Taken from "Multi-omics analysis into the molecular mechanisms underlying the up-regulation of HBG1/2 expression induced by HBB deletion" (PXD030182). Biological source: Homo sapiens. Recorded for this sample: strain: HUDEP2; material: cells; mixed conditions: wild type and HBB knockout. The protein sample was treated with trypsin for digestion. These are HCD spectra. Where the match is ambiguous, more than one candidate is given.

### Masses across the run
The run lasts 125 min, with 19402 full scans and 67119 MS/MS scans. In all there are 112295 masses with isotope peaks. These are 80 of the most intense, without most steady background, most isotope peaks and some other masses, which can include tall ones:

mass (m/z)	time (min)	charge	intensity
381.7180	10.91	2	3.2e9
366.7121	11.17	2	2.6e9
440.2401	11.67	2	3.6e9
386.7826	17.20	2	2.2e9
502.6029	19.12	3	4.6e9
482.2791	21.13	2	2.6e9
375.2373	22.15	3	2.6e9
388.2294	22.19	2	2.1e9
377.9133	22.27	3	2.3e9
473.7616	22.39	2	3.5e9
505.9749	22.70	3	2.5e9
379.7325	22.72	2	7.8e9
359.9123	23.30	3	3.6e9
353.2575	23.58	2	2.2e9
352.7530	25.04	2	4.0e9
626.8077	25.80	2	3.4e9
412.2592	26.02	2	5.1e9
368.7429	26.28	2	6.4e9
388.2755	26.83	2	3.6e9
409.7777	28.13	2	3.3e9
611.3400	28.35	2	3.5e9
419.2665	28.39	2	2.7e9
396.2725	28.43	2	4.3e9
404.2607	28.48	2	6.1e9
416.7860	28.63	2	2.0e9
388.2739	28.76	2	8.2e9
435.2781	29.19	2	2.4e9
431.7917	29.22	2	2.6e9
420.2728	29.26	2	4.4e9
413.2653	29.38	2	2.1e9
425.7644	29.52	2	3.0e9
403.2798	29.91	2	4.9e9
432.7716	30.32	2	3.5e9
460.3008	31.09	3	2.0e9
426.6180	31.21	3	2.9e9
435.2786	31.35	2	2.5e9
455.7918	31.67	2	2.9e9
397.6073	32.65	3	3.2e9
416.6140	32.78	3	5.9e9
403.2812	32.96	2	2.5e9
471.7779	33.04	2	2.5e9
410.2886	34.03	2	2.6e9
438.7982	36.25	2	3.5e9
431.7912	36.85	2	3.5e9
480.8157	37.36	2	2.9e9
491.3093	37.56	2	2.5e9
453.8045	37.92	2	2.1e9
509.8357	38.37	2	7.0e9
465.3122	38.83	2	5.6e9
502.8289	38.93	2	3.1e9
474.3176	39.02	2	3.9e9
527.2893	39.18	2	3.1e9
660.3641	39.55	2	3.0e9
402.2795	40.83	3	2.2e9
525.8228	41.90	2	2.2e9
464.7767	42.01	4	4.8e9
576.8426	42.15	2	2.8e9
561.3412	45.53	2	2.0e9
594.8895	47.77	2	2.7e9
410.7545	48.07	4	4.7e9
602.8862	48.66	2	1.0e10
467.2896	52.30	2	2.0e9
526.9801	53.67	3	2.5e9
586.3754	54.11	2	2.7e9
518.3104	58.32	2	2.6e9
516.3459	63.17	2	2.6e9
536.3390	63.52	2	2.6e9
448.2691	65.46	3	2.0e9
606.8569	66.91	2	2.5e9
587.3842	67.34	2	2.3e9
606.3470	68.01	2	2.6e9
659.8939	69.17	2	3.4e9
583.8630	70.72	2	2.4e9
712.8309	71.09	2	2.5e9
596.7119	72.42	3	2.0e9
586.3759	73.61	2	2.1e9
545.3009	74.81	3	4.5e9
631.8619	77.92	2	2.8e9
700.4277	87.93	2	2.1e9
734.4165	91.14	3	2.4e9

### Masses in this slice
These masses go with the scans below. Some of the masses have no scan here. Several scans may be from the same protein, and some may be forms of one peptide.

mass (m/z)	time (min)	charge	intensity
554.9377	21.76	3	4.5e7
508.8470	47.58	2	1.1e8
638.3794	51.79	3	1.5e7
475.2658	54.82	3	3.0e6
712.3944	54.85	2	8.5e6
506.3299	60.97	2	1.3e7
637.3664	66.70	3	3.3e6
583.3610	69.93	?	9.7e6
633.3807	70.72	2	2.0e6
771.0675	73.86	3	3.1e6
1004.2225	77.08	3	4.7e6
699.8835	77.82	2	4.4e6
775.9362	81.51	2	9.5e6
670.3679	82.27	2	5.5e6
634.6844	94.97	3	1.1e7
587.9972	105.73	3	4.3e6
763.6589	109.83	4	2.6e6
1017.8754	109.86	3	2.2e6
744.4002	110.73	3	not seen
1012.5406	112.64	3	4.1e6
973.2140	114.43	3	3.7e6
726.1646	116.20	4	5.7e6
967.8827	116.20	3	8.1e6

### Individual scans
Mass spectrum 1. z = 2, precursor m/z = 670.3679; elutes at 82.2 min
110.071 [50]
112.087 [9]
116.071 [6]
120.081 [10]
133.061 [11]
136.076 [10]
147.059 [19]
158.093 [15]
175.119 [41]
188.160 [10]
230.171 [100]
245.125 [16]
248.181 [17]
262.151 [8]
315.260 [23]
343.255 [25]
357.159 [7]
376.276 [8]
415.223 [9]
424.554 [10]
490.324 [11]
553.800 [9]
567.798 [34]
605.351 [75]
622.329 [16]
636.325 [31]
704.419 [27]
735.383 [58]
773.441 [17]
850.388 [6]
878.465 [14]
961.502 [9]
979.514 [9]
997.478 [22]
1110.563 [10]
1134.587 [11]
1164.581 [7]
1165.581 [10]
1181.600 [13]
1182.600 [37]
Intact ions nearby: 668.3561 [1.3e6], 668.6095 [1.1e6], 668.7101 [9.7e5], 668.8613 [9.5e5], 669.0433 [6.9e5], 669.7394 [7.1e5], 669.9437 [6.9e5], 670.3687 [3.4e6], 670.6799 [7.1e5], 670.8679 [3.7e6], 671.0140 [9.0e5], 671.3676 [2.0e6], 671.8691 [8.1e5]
Identified fragments: y(1) +R (175.119), y(2) +S (262.151), y(6) (735.383), y(8) +FD (997.478), b(1) +[+229.1629]-L (343.255), b(2) +F (490.324), b(3) +D (605.351), b(4) +V (704.419), b(5) +C[+71.0371] (878.465), b(6) +T (979.514), y(1)-NH3 (158.093), y(2)-NH3 (245.125), b(6)-H2O (961.502), a(1) (315.260), imm(R-NH3) (112.087), imm(F) (120.081), tag ion (230.171)
Candidates: {"[+229.1629]-LFDVC[+71.0371]TVSR": "90%"}

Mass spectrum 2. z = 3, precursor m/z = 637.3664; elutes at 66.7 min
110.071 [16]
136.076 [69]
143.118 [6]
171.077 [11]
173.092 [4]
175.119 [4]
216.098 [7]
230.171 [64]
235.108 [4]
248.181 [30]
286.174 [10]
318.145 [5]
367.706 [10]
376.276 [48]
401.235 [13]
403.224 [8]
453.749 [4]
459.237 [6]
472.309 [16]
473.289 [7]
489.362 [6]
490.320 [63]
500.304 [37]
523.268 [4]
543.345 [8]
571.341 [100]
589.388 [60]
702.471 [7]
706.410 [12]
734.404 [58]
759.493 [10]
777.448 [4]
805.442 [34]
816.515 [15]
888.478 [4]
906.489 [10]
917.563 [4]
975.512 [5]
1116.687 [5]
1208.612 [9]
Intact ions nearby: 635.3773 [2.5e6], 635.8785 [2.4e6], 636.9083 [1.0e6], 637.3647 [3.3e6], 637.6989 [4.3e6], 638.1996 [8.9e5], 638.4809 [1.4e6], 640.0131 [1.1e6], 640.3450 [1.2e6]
Identified fragments: y(1) +K[+229.1629] (376.276), y(2) +N (490.320), y(3) +V (589.388), y(4) +I (702.471), y(5) +G (759.493), y(6) +G (816.515), y(7) +T (917.563), b(2) +[+229.1629]-GN (401.235), b(3) +V (500.304), b(4) +A (571.341), b(5) +Y (734.404), b(6) +A (805.442), b(7) +T (906.489), b(11) (1208.612), y(2)-NH3 (473.289), b(7)-H2O (888.478), b(8)-H2O (975.512), a(3) (472.309), a(4) (543.345), a(5) (706.410), a(6) (777.448), internal-AT (173.092), internal-TGG (216.098), internal-AY (235.108), imm(Y) (136.076), tag ion (230.171)
Candidates: {"[+229.1629]-GNVAYATSTGGIVNK[+229.1629]": "99%"}

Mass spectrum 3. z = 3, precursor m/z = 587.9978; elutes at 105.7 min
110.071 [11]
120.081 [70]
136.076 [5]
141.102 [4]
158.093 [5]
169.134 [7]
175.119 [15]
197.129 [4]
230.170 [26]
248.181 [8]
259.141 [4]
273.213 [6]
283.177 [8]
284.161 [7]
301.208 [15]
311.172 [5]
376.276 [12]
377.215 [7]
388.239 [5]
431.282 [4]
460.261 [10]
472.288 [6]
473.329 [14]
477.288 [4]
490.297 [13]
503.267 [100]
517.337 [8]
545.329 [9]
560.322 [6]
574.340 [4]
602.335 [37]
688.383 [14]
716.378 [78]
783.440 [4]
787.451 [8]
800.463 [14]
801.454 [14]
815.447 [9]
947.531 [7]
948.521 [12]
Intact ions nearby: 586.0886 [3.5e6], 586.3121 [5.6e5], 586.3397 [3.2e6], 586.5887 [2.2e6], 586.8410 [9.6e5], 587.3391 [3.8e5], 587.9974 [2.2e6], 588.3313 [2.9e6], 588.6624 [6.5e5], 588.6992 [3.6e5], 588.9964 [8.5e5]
Identified fragments: -
Candidates: unassigned

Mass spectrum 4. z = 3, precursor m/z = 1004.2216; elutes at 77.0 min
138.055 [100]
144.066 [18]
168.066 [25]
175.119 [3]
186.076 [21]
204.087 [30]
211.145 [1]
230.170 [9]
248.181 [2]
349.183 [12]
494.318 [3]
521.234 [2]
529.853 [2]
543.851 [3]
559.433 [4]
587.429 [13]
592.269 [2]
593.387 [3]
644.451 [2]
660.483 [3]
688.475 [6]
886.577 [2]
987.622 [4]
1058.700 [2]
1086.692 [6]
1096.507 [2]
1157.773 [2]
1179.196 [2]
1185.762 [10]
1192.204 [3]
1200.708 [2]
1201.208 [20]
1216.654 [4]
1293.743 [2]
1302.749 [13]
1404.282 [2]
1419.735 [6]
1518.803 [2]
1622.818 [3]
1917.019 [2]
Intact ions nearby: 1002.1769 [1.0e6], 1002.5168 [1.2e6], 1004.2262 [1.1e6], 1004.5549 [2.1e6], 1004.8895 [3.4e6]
Identified fragments: y(1) +R (175.119), y(3) +SS (349.183), y(5) +GD (521.234), y(6) +A (592.269), y(12) (1216.654), b(1) +[+229.1629]-K[+229.1629] (587.429), b(2) +T (688.475), b(4) +PT (886.577), b(5) +T (987.622), b(5)^2 (494.318), b(6) +V (1086.692), b(6)^2 (543.851), b(7) +V (1185.762), b(7)^2 (593.387), a(1) (559.433), a(2) (660.483), a(6) (1058.700), a(7) (1157.773), oxonium HexNAc fragment (138.055), oxonium HexNAc fragment (144.066), oxonium HexNAc-2H2O (168.066), oxonium HexNAc-H2O (186.076), oxonium HexNAc (204.087), Y0^2 (1201.208), Y1^2 (1302.749), internal-PL (211.145), tag ion (230.170)
Candidates: {"[+229.1629]-K[+229.1629]TPTTVVPLISTIAGDSSR and O-linked sugar of composition HexNAc3 (+609.238 Da), position not fixed by the fragments": "90%"}

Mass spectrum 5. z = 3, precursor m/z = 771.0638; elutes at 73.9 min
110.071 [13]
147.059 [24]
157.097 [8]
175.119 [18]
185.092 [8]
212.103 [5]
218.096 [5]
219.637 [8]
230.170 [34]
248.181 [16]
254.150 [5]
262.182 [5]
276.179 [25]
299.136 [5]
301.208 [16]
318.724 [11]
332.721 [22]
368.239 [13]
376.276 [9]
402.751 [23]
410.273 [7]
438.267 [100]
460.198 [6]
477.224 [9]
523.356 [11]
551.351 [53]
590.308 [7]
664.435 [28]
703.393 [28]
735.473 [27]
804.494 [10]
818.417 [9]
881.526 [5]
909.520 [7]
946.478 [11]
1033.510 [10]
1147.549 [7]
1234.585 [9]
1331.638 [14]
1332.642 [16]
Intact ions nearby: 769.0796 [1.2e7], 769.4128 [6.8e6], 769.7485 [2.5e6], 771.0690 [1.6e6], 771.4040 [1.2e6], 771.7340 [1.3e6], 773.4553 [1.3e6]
Identified fragments: y(1) +R (175.119), y(3) +C[+71.0371]Q (477.224), y(4) +L (590.308), y(5) +L (703.393), y(6) +D (818.417), y(8) +GA (946.478), y(9) +S (1033.510), y(10) +N (1147.549), y(11) +S (1234.585), y(12) +P (1331.638), b(1) +[+229.1629]-A (301.208), b(2) +H (438.267), b(2)^2 (219.637), b(3) +I (551.351), b(3)^2 (276.179), b(4) +L (664.435), b(4)^2 (332.721), b(5) +A (735.473), b(5)^2 (368.239), b(6) +C[+71.0371] (909.520), y(3)-NH3 (460.198), a(2) (410.273), a(3) (523.356), a(6) (881.526), internal-PS-CO (157.097), internal-PS (185.092), internal-PSN (299.136), imm(H) (110.071), tag ion (230.170), y(12)+i (1332.642)
Candidates: {"[+229.1629]-AHILAC[+71.0371]APSNSGADLLC[+71.0371]QR": "90%"}

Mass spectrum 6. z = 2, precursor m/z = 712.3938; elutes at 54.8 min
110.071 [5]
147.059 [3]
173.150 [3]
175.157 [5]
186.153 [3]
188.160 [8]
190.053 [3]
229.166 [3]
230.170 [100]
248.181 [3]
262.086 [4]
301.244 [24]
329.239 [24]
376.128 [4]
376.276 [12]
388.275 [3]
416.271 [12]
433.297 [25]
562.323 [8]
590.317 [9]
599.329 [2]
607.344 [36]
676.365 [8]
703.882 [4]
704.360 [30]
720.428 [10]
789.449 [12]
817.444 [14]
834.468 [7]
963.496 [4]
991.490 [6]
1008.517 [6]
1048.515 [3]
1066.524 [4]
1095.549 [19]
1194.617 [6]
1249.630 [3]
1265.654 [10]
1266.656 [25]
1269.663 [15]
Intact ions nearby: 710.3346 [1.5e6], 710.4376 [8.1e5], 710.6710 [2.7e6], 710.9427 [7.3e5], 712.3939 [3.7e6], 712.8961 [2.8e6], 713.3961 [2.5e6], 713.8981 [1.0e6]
Identified fragments: y(1) +K[+229.1629] (376.276), y(2) +G (433.297), y(3) +C[+71.0371] (607.344), y(4) +I (720.428), y(5) +N (834.468), y(6) +C[+71.0371] (1008.517), y(7) +S (1095.549), b(1) +[+229.1629]-V (329.239), b(2) +S (416.271), b(3) +C[+71.0371] (590.317), b(4) +N (704.360), b(5) +I (817.444), b(6) +C[+71.0371] (991.490), b(7) +G (1048.515), a(1) (301.244), a(2) (388.275), a(3) (562.323), a(4) (676.365), a(5) (789.449), a(6) (963.496), prec-NH3^2 (703.882), internal-SC[+71.0371] (262.086), internal-SC[+71.0371]N (376.128), tag ion (230.170)
Candidates: {"[+229.1629]-VSC[+71.0371]NIC[+71.0371]GK[+229.1629]": "90%"}

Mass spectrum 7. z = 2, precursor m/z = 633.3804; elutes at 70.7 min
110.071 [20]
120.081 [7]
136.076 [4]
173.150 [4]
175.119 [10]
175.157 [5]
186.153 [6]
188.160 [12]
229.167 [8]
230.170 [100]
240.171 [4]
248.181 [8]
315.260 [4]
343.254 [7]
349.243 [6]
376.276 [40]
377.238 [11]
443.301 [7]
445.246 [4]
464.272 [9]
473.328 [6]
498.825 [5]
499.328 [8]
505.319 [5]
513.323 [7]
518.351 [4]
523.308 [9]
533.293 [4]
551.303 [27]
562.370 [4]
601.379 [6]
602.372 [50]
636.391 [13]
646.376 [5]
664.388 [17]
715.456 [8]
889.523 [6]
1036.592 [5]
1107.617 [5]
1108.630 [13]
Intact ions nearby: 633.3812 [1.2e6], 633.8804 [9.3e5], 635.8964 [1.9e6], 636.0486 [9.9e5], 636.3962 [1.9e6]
Identified fragments: y(1) +K[+229.1629] (376.276), y(2) +P (473.328), y(3) +E (602.372), y(6) +SVT (889.523), b(1) +[+229.1629]-F (377.238), b(2) +S (464.272), b(4) +VT (664.388), b(4)-H2O (646.376), a(1) (349.243), a(4) (636.391), imm(F) (120.081), tag ion (230.170)
Candidates: {"[+229.1629]-FSVTEPK[+229.1629]": "75%"}

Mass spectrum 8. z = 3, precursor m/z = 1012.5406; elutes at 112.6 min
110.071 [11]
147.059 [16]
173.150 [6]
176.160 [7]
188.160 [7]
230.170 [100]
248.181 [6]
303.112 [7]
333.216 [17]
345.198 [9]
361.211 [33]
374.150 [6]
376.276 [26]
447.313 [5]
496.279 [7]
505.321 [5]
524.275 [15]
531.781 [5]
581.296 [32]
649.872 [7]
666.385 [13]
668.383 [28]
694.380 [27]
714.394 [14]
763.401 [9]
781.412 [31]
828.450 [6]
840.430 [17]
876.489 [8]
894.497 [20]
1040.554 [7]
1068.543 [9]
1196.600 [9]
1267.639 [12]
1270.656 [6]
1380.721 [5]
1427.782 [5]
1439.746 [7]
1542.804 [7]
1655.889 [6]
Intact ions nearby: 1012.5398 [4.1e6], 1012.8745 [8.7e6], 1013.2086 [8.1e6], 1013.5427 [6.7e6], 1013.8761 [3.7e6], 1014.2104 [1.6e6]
Identified fragments: y(1) +K[+229.1629] (376.276), y(2) +E (505.321), y(3) +Y (668.383), y(5) +GD (840.430), y(7)^2 +TK[+229.1629] (649.872), y(8) +E (1427.782), y(8)^2 (714.394), y(9) +D (1542.804), y(10) +L (1655.889), y(10)^2 (828.450), b(1) +[+229.1629]-M (361.211), b(2) +Y (524.275), b(3) +G (581.296), b(4) +I (694.380), b(5) +S (781.412), b(6) +L (894.497), b(7) +C[+71.0371] (1068.543), b(8) +Q (1196.600), b(9) +A (1267.639), b(10) +I (1380.721), b(5)-H2O (763.401), b(6)-H2O (876.489), a(1) (333.216), a(2) (496.279), a(4) (666.385), a(7) (1040.554), internal-C[+71.0371]Q (303.112), internal-C[+71.0371]QA (374.150), tag ion (230.170)
Candidates: {"[+229.1629]-MYGISLC[+71.0371]QAILDETK[+229.1629]GDYEK[+229.1629]": "90%"}

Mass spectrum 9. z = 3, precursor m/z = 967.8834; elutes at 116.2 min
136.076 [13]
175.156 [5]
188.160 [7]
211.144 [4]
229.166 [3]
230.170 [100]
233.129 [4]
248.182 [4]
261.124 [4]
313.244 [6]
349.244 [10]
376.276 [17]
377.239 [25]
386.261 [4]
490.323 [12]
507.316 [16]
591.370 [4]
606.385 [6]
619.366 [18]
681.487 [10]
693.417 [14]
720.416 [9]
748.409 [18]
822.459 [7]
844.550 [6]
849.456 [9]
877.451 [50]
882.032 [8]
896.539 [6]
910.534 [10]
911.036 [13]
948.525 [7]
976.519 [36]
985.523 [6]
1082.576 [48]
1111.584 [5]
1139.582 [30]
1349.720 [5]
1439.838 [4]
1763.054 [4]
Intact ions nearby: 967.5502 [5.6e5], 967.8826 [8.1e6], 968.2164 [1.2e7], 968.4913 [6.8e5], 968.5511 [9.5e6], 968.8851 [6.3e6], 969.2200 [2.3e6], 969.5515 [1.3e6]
Identified fragments: y(1) +K[+229.1629] (376.276), y(2) +M (507.316), y(3) +V (606.385), y(4) +S (693.417), y(5) +E (822.459), y(6) +Y (985.523), y(7) +P (1082.576), y(8) +K[+229.1629] (1439.838), y(8)^2 (720.416), y(11) +PLL (1763.054), y(11)^2 (882.032), b(1) +[+229.1629]-F (377.239), b(2) +L (490.323), b(3) +E (619.366), b(4) +E (748.409), b(5) +E (877.451), b(6) +V (976.519), b(7) +Y (1139.582), b(9) +PL (1349.720), b(11)^2 +LK[+229.1629] (910.534), a(1) (349.244), a(3) (591.370), a(5) (849.456), a(6) (948.525), a(7) (1111.584), internal-PL (211.144), internal-YP-CO (233.129), internal-YP (261.124), internal-PLLK[+229.1629] (681.487), imm(Y) (136.076), tag ion (230.170), b(11)^2+i (911.036)
Candidates: {"[+229.1629]-FLEEEVYPLLK[+229.1629]PYESVMK[+229.1629]": "99%"}

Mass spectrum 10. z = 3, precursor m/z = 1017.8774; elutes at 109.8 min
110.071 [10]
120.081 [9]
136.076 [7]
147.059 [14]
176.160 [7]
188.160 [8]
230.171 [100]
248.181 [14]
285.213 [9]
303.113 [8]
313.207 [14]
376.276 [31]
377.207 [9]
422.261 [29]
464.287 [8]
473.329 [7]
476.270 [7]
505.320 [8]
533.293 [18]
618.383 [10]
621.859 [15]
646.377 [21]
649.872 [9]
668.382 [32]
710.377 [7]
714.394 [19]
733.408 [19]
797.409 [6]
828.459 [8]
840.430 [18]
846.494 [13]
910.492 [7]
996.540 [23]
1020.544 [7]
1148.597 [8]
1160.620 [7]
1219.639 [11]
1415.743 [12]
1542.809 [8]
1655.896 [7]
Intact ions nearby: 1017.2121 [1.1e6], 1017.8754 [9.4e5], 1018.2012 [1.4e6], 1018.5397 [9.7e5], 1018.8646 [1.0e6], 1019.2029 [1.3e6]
Compared with scan 8, this peptide measures about 16.01 Da heavier. Recurring here: scan 8's y(1), y(2), y(3), y(5), y(7)^2, y(8)^2, y(9) and y(10). Moved by the same mass: scan 8's b(4) to 710.377, b(5) to 797.409, b(6) to 910.492.
Identified fragments: y(1) +K[+229.1629] (376.276), y(2) +E (505.320), y(3) +Y (668.382), y(5) +GD (840.430), y(7)^2 +TK[+229.1629] (649.872), y(8)^2 +E (714.394), y(9) +D (1542.809), y(10) +L (1655.896), b(1) +[+229.1629]-M[+15.9949] (377.207), b(4) +YGI (710.377), b(5) +S (797.409), b(6) +L (910.492), b(2)-CH4SO (476.270), b(3)-CH4SO (533.293), b(4)-CH4SO (646.377), b(5)-CH4SO (733.408), b(6)-CH4SO (846.494), b(7)-CH4SO (1020.544), b(8)-CH4SO (1148.597), b(9)-CH4SO (1219.639), prec-CH4SO^3 (996.540), imm(Y) (136.076), tag ion (230.171)
Candidates: {"[+229.1629]-M[+15.9949]YGISLC[+71.0371]QAILDETK[+229.1629]GDYEK[+229.1629]": "90%"}

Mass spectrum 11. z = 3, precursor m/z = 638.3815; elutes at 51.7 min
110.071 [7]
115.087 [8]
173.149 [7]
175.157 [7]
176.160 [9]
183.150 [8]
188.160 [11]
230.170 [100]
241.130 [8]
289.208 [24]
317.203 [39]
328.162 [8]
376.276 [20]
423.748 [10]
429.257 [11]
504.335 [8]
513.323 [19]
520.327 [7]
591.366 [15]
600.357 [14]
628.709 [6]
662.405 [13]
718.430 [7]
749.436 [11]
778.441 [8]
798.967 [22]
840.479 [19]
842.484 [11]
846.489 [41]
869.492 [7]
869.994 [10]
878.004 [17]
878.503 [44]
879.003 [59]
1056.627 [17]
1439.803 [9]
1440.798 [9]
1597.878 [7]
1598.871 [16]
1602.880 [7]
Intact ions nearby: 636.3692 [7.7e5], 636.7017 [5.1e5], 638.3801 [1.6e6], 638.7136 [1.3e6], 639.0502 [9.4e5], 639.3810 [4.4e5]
Identified fragments: y(1) +K[+229.1629] (376.276), y(2) +Q (504.335), y(3) +S (591.366), y(4) +A (662.405), y(5) +S (749.436), y(6) +P (846.489), y(6)^2 (423.748), y(8) +PL (1056.627), y(13)^2 (798.967), b(1) +[+229.1629]-S (317.203), b(3) +PV (513.323), b(4) +S (600.357), b(6)^2 +TR (429.257), b(6)-NH3 (840.479), a(1) (289.208), tag ion (230.170)
Candidates: {"[+229.1629]-SPVSTRPLPSASQK[+229.1629]": "99%"}

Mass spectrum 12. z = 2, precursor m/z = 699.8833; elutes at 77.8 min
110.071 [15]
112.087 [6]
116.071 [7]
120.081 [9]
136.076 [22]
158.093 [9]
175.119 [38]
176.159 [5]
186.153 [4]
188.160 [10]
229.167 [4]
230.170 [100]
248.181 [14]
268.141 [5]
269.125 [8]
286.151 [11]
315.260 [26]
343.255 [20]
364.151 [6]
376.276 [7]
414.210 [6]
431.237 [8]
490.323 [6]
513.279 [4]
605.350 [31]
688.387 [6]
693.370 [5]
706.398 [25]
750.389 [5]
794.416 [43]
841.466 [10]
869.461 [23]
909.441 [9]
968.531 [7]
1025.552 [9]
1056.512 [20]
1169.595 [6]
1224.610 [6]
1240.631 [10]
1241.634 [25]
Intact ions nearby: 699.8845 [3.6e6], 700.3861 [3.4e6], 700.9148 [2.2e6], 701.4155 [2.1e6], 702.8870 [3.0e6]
Identified fragments: y(1) +R (175.119), y(4) +GAQ (431.237), y(6) +YV (693.370), y(7) +T (794.416), y(8) +D (909.441), y(9) +F (1056.512), b(1) +[+229.1629]-I (343.255), b(2) +F (490.323), b(3) +D (605.350), b(4) +T (706.398), b(5) +Y (869.461), b(6) +V (968.531), b(7) +G (1025.552), y(1)-NH3 (158.093), y(2)-NH3 (286.151), y(4)-NH3 (414.210), y(5)-NH3 (513.279), b(4)-H2O (688.387), a(1) (315.260), a(5) (841.466), internal-FDT (364.151), imm(R-NH3) (112.087), imm(F) (120.081), imm(Y) (136.076), tag ion (230.170)
Candidates: {"[+229.1629]-IFDTYVGAQR": "99%"}

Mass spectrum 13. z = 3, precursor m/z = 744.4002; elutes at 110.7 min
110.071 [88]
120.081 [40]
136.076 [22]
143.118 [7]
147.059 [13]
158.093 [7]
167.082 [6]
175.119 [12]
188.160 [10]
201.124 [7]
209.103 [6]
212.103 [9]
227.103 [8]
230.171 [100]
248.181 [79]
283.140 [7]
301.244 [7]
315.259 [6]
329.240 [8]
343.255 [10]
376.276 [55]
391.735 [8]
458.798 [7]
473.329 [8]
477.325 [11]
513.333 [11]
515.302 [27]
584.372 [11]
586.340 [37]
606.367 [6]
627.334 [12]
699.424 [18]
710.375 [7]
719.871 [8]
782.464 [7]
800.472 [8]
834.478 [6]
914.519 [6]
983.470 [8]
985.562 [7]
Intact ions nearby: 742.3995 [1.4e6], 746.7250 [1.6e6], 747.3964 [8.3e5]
Identified fragments: y(1) +K[+229.1629] (376.276), y(2) +T (477.325), y(3) +E (606.367), y(5) +LD (834.478), b(4) (710.375), imm(Y) (136.076), tag ion (230.171)
Candidates: {"[+229.1629]-M[+15.9949]YGISLC[+71.0371]QAILDETK[+229.1629] with an M+1 precursor": "50%"}

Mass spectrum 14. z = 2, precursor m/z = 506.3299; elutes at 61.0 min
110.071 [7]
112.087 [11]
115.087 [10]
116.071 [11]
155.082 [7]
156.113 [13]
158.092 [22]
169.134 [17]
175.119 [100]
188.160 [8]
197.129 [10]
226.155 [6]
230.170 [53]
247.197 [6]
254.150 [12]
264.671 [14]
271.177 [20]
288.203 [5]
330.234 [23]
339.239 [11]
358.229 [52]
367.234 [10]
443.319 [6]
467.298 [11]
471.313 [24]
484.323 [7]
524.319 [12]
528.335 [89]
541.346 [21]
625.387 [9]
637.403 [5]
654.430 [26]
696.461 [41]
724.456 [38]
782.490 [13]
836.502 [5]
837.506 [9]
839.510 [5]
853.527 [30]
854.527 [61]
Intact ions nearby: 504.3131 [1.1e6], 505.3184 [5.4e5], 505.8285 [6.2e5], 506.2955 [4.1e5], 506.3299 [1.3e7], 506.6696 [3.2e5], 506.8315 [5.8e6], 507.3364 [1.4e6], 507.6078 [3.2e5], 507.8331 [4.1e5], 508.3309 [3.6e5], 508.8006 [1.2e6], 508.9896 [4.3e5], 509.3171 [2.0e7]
Identified fragments: y(1) +R (175.119), y(2) +L (288.203), y(4) +PV (484.323), y(5) +G (541.346), y(5)^2 (271.177), y(6) +L (654.430), b(1) +[+229.1629]-Q (358.229), b(2) +L (471.313), b(3) +G (528.335), b(4) +P (625.387), b(5) +V (724.456), y(1)-NH3 (158.092), y(4)-NH3 (467.298), y(5)-NH3 (524.319), y(6)-NH3 (637.403), a(1) (330.234), a(2) (443.319), a(5) (696.461), internal-GP (155.082), internal-PV-CO (169.134), internal-PV (197.129), internal-GPV (254.150), internal-LGPV (367.234), imm(R-NH3) (112.087), tag ion (230.170)
Candidates: {"[+229.1629]-QLGPVLR": "99%"}

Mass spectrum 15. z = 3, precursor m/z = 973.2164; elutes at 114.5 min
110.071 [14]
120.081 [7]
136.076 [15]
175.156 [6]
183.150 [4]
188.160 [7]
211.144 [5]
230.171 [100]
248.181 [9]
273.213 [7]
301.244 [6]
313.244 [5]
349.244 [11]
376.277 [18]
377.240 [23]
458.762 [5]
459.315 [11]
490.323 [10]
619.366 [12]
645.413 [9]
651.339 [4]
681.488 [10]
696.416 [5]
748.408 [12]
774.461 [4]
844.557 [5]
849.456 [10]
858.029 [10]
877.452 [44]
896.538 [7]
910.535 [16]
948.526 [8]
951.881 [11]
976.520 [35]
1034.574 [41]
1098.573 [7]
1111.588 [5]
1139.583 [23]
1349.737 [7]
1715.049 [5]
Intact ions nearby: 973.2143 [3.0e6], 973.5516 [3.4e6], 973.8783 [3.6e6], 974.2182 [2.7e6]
Against scan 9, this peptide measures about 16.00 Da heavier. The peaks in common include scan 9's b(2), b(3), b(4), b(5), b(6), b(7), b(11)^2 and y(1). Moved by the same mass: scan 9's y(7) to 1098.573.
Identified fragments: y(1) +K[+229.1629] (376.277), y(7) (1098.573), b(1) +[+229.1629]-F (377.240), b(2) +L (490.323), b(3) +E (619.366), b(4) +E (748.408), b(5) +E (877.452), b(6) +V (976.520), b(7) +Y (1139.583), b(11)^2 (910.535), y(2)-CH4SO (459.315), y(4)-CH4SO (645.413), y(5)-CH4SO (774.461), y(7)-CH4SO (1034.574), y(11)-CH4SO (1715.049), a(1) (349.244), a(5) (849.456), a(6) (948.526), a(7) (1111.588), prec-CH4SO^3 (951.881), internal-PL-CO (183.150), internal-PL (211.144), internal-PLLK[+229.1629] (681.488), imm(F) (120.081), imm(Y) (136.076), tag ion (230.171)
Candidates: {"[+229.1629]-FLEEEVYPLLK[+229.1629]PYESVM[+15.9949]K[+229.1629]": "99%"}

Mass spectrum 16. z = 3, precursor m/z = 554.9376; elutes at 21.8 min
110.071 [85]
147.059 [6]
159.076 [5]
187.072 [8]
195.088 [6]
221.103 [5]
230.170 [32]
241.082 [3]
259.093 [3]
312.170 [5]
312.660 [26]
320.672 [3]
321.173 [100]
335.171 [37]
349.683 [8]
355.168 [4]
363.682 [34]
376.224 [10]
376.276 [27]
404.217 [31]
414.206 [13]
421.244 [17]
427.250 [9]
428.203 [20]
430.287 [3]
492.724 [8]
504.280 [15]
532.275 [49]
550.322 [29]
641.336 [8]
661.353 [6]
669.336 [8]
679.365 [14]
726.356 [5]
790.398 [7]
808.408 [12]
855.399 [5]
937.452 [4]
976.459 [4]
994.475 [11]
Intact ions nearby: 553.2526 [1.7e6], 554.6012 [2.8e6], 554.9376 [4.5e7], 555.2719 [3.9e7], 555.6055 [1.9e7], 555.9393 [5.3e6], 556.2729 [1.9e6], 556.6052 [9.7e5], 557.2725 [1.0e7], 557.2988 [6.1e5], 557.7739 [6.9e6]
Identified fragments: y(1) +K[+229.1629] (376.276), y(2) +C[+71.0371] (550.322), y(3) +E (679.365), y(4) +E (808.408), y(5) +E (937.452), y(6) +G (994.475), b(1) +[+229.1629]-C[+71.0371] (404.217), b(2) +Q (532.275), b(3) +H (669.336), b(3)^2 (335.171), b(4) +G (726.356), b(4)^2 (363.682), b(5) +E (855.399), b(5)^2 (428.203), b(6)^2 +E (492.724), y(3)-H2O (661.353), y(4)-H2O (790.398), y(6)-H2O (976.459), b(4)-NH3^2 (355.168), a(1) (376.224), a(2) (504.280), a(3) (641.336), internal-GE-CO (159.076), internal-GE (187.072), internal-HG (195.088), internal-EE-H2O (241.082), internal-EE (259.093), imm(H) (110.071), tag ion (230.170)
Candidates: {"[+229.1629]-C[+71.0371]QHGEEEC[+71.0371]K[+229.1629]": "90%"}

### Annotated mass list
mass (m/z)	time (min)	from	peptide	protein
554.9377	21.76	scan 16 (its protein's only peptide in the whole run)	[+229.1629]-C[+71.0371]QHGEEEC[+71.0371]K[+229.1629]	IFI30 (rests on one peptide)
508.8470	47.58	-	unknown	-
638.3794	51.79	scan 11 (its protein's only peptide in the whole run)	[+229.1629]-SPVSTRPLPSASQK[+229.1629]	LSM14A (rests on one peptide)
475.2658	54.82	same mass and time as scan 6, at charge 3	[+229.1629]-VSC[+71.0371]NIC[+71.0371]GK[+229.1629]	VEZF1
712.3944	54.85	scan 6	[+229.1629]-VSC[+71.0371]NIC[+71.0371]GK[+229.1629]	VEZF1
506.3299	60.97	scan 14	[+229.1629]-QLGPVLR	MOV10
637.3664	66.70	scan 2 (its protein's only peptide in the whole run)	[+229.1629]-GNVAYATSTGGIVNK[+229.1629]	ASRGL1 (rests on one peptide)
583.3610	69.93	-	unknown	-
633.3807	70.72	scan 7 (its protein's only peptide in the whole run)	[+229.1629]-FSVTEPK[+229.1629] (uncertain)	FREM2, if the peptide is right (rests on one peptide)
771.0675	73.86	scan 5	[+229.1629]-AHILAC[+71.0371]APSNSGADLLC[+71.0371]QR	MOV10
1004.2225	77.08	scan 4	[+229.1629]-K[+229.1629]TPTTVVPLISTIAGDSSR, carrying O-linked sugar of composition HexNAc3 (+609.238 Da) at an undetermined site	VEZF1
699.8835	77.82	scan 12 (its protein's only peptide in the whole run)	[+229.1629]-IFDTYVGAQR	ELMOD2 (rests on one peptide)
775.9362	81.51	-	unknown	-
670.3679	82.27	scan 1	[+229.1629]-LFDVC[+71.0371]TVSR	CDK6
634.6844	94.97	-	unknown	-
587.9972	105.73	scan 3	unknown	-
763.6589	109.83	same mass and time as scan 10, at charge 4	[+229.1629]-M[+15.9949]YGISLC[+71.0371]QAILDETK[+229.1629]GDYEK[+229.1629]	ANXA1
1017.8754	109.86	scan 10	[+229.1629]-M[+15.9949]YGISLC[+71.0371]QAILDETK[+229.1629]GDYEK[+229.1629]	ANXA1
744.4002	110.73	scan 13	[+229.1629]-M[+15.9949]YGISLC[+71.0371]QAILDETK[+229.1629] with an M+1 precursor (uncertain)	ANXA1, if the peptide is right
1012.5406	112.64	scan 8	[+229.1629]-MYGISLC[+71.0371]QAILDETK[+229.1629]GDYEK[+229.1629]	ANXA1
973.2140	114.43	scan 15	[+229.1629]-FLEEEVYPLLK[+229.1629]PYESVM[+15.9949]K[+229.1629]	ADSL
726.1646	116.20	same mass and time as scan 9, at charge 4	[+229.1629]-FLEEEVYPLLK[+229.1629]PYESVMK[+229.1629]	ADSL
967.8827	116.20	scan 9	[+229.1629]-FLEEEVYPLLK[+229.1629]PYESVMK[+229.1629]	ADSL

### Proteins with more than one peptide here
- Scans 4 and 6: 2 peptides of Vascular endothelial zinc finger 1 (VEZF1, Q14119). These scans cover residues 107-125 and 287-294 of its 521 residues.
- Scans 5 and 14: 2 peptides of Helicase MOV-10 (MOV10, Q9HCE1). These scans cover residues 548-566 and 683-689 of its 1003 residues.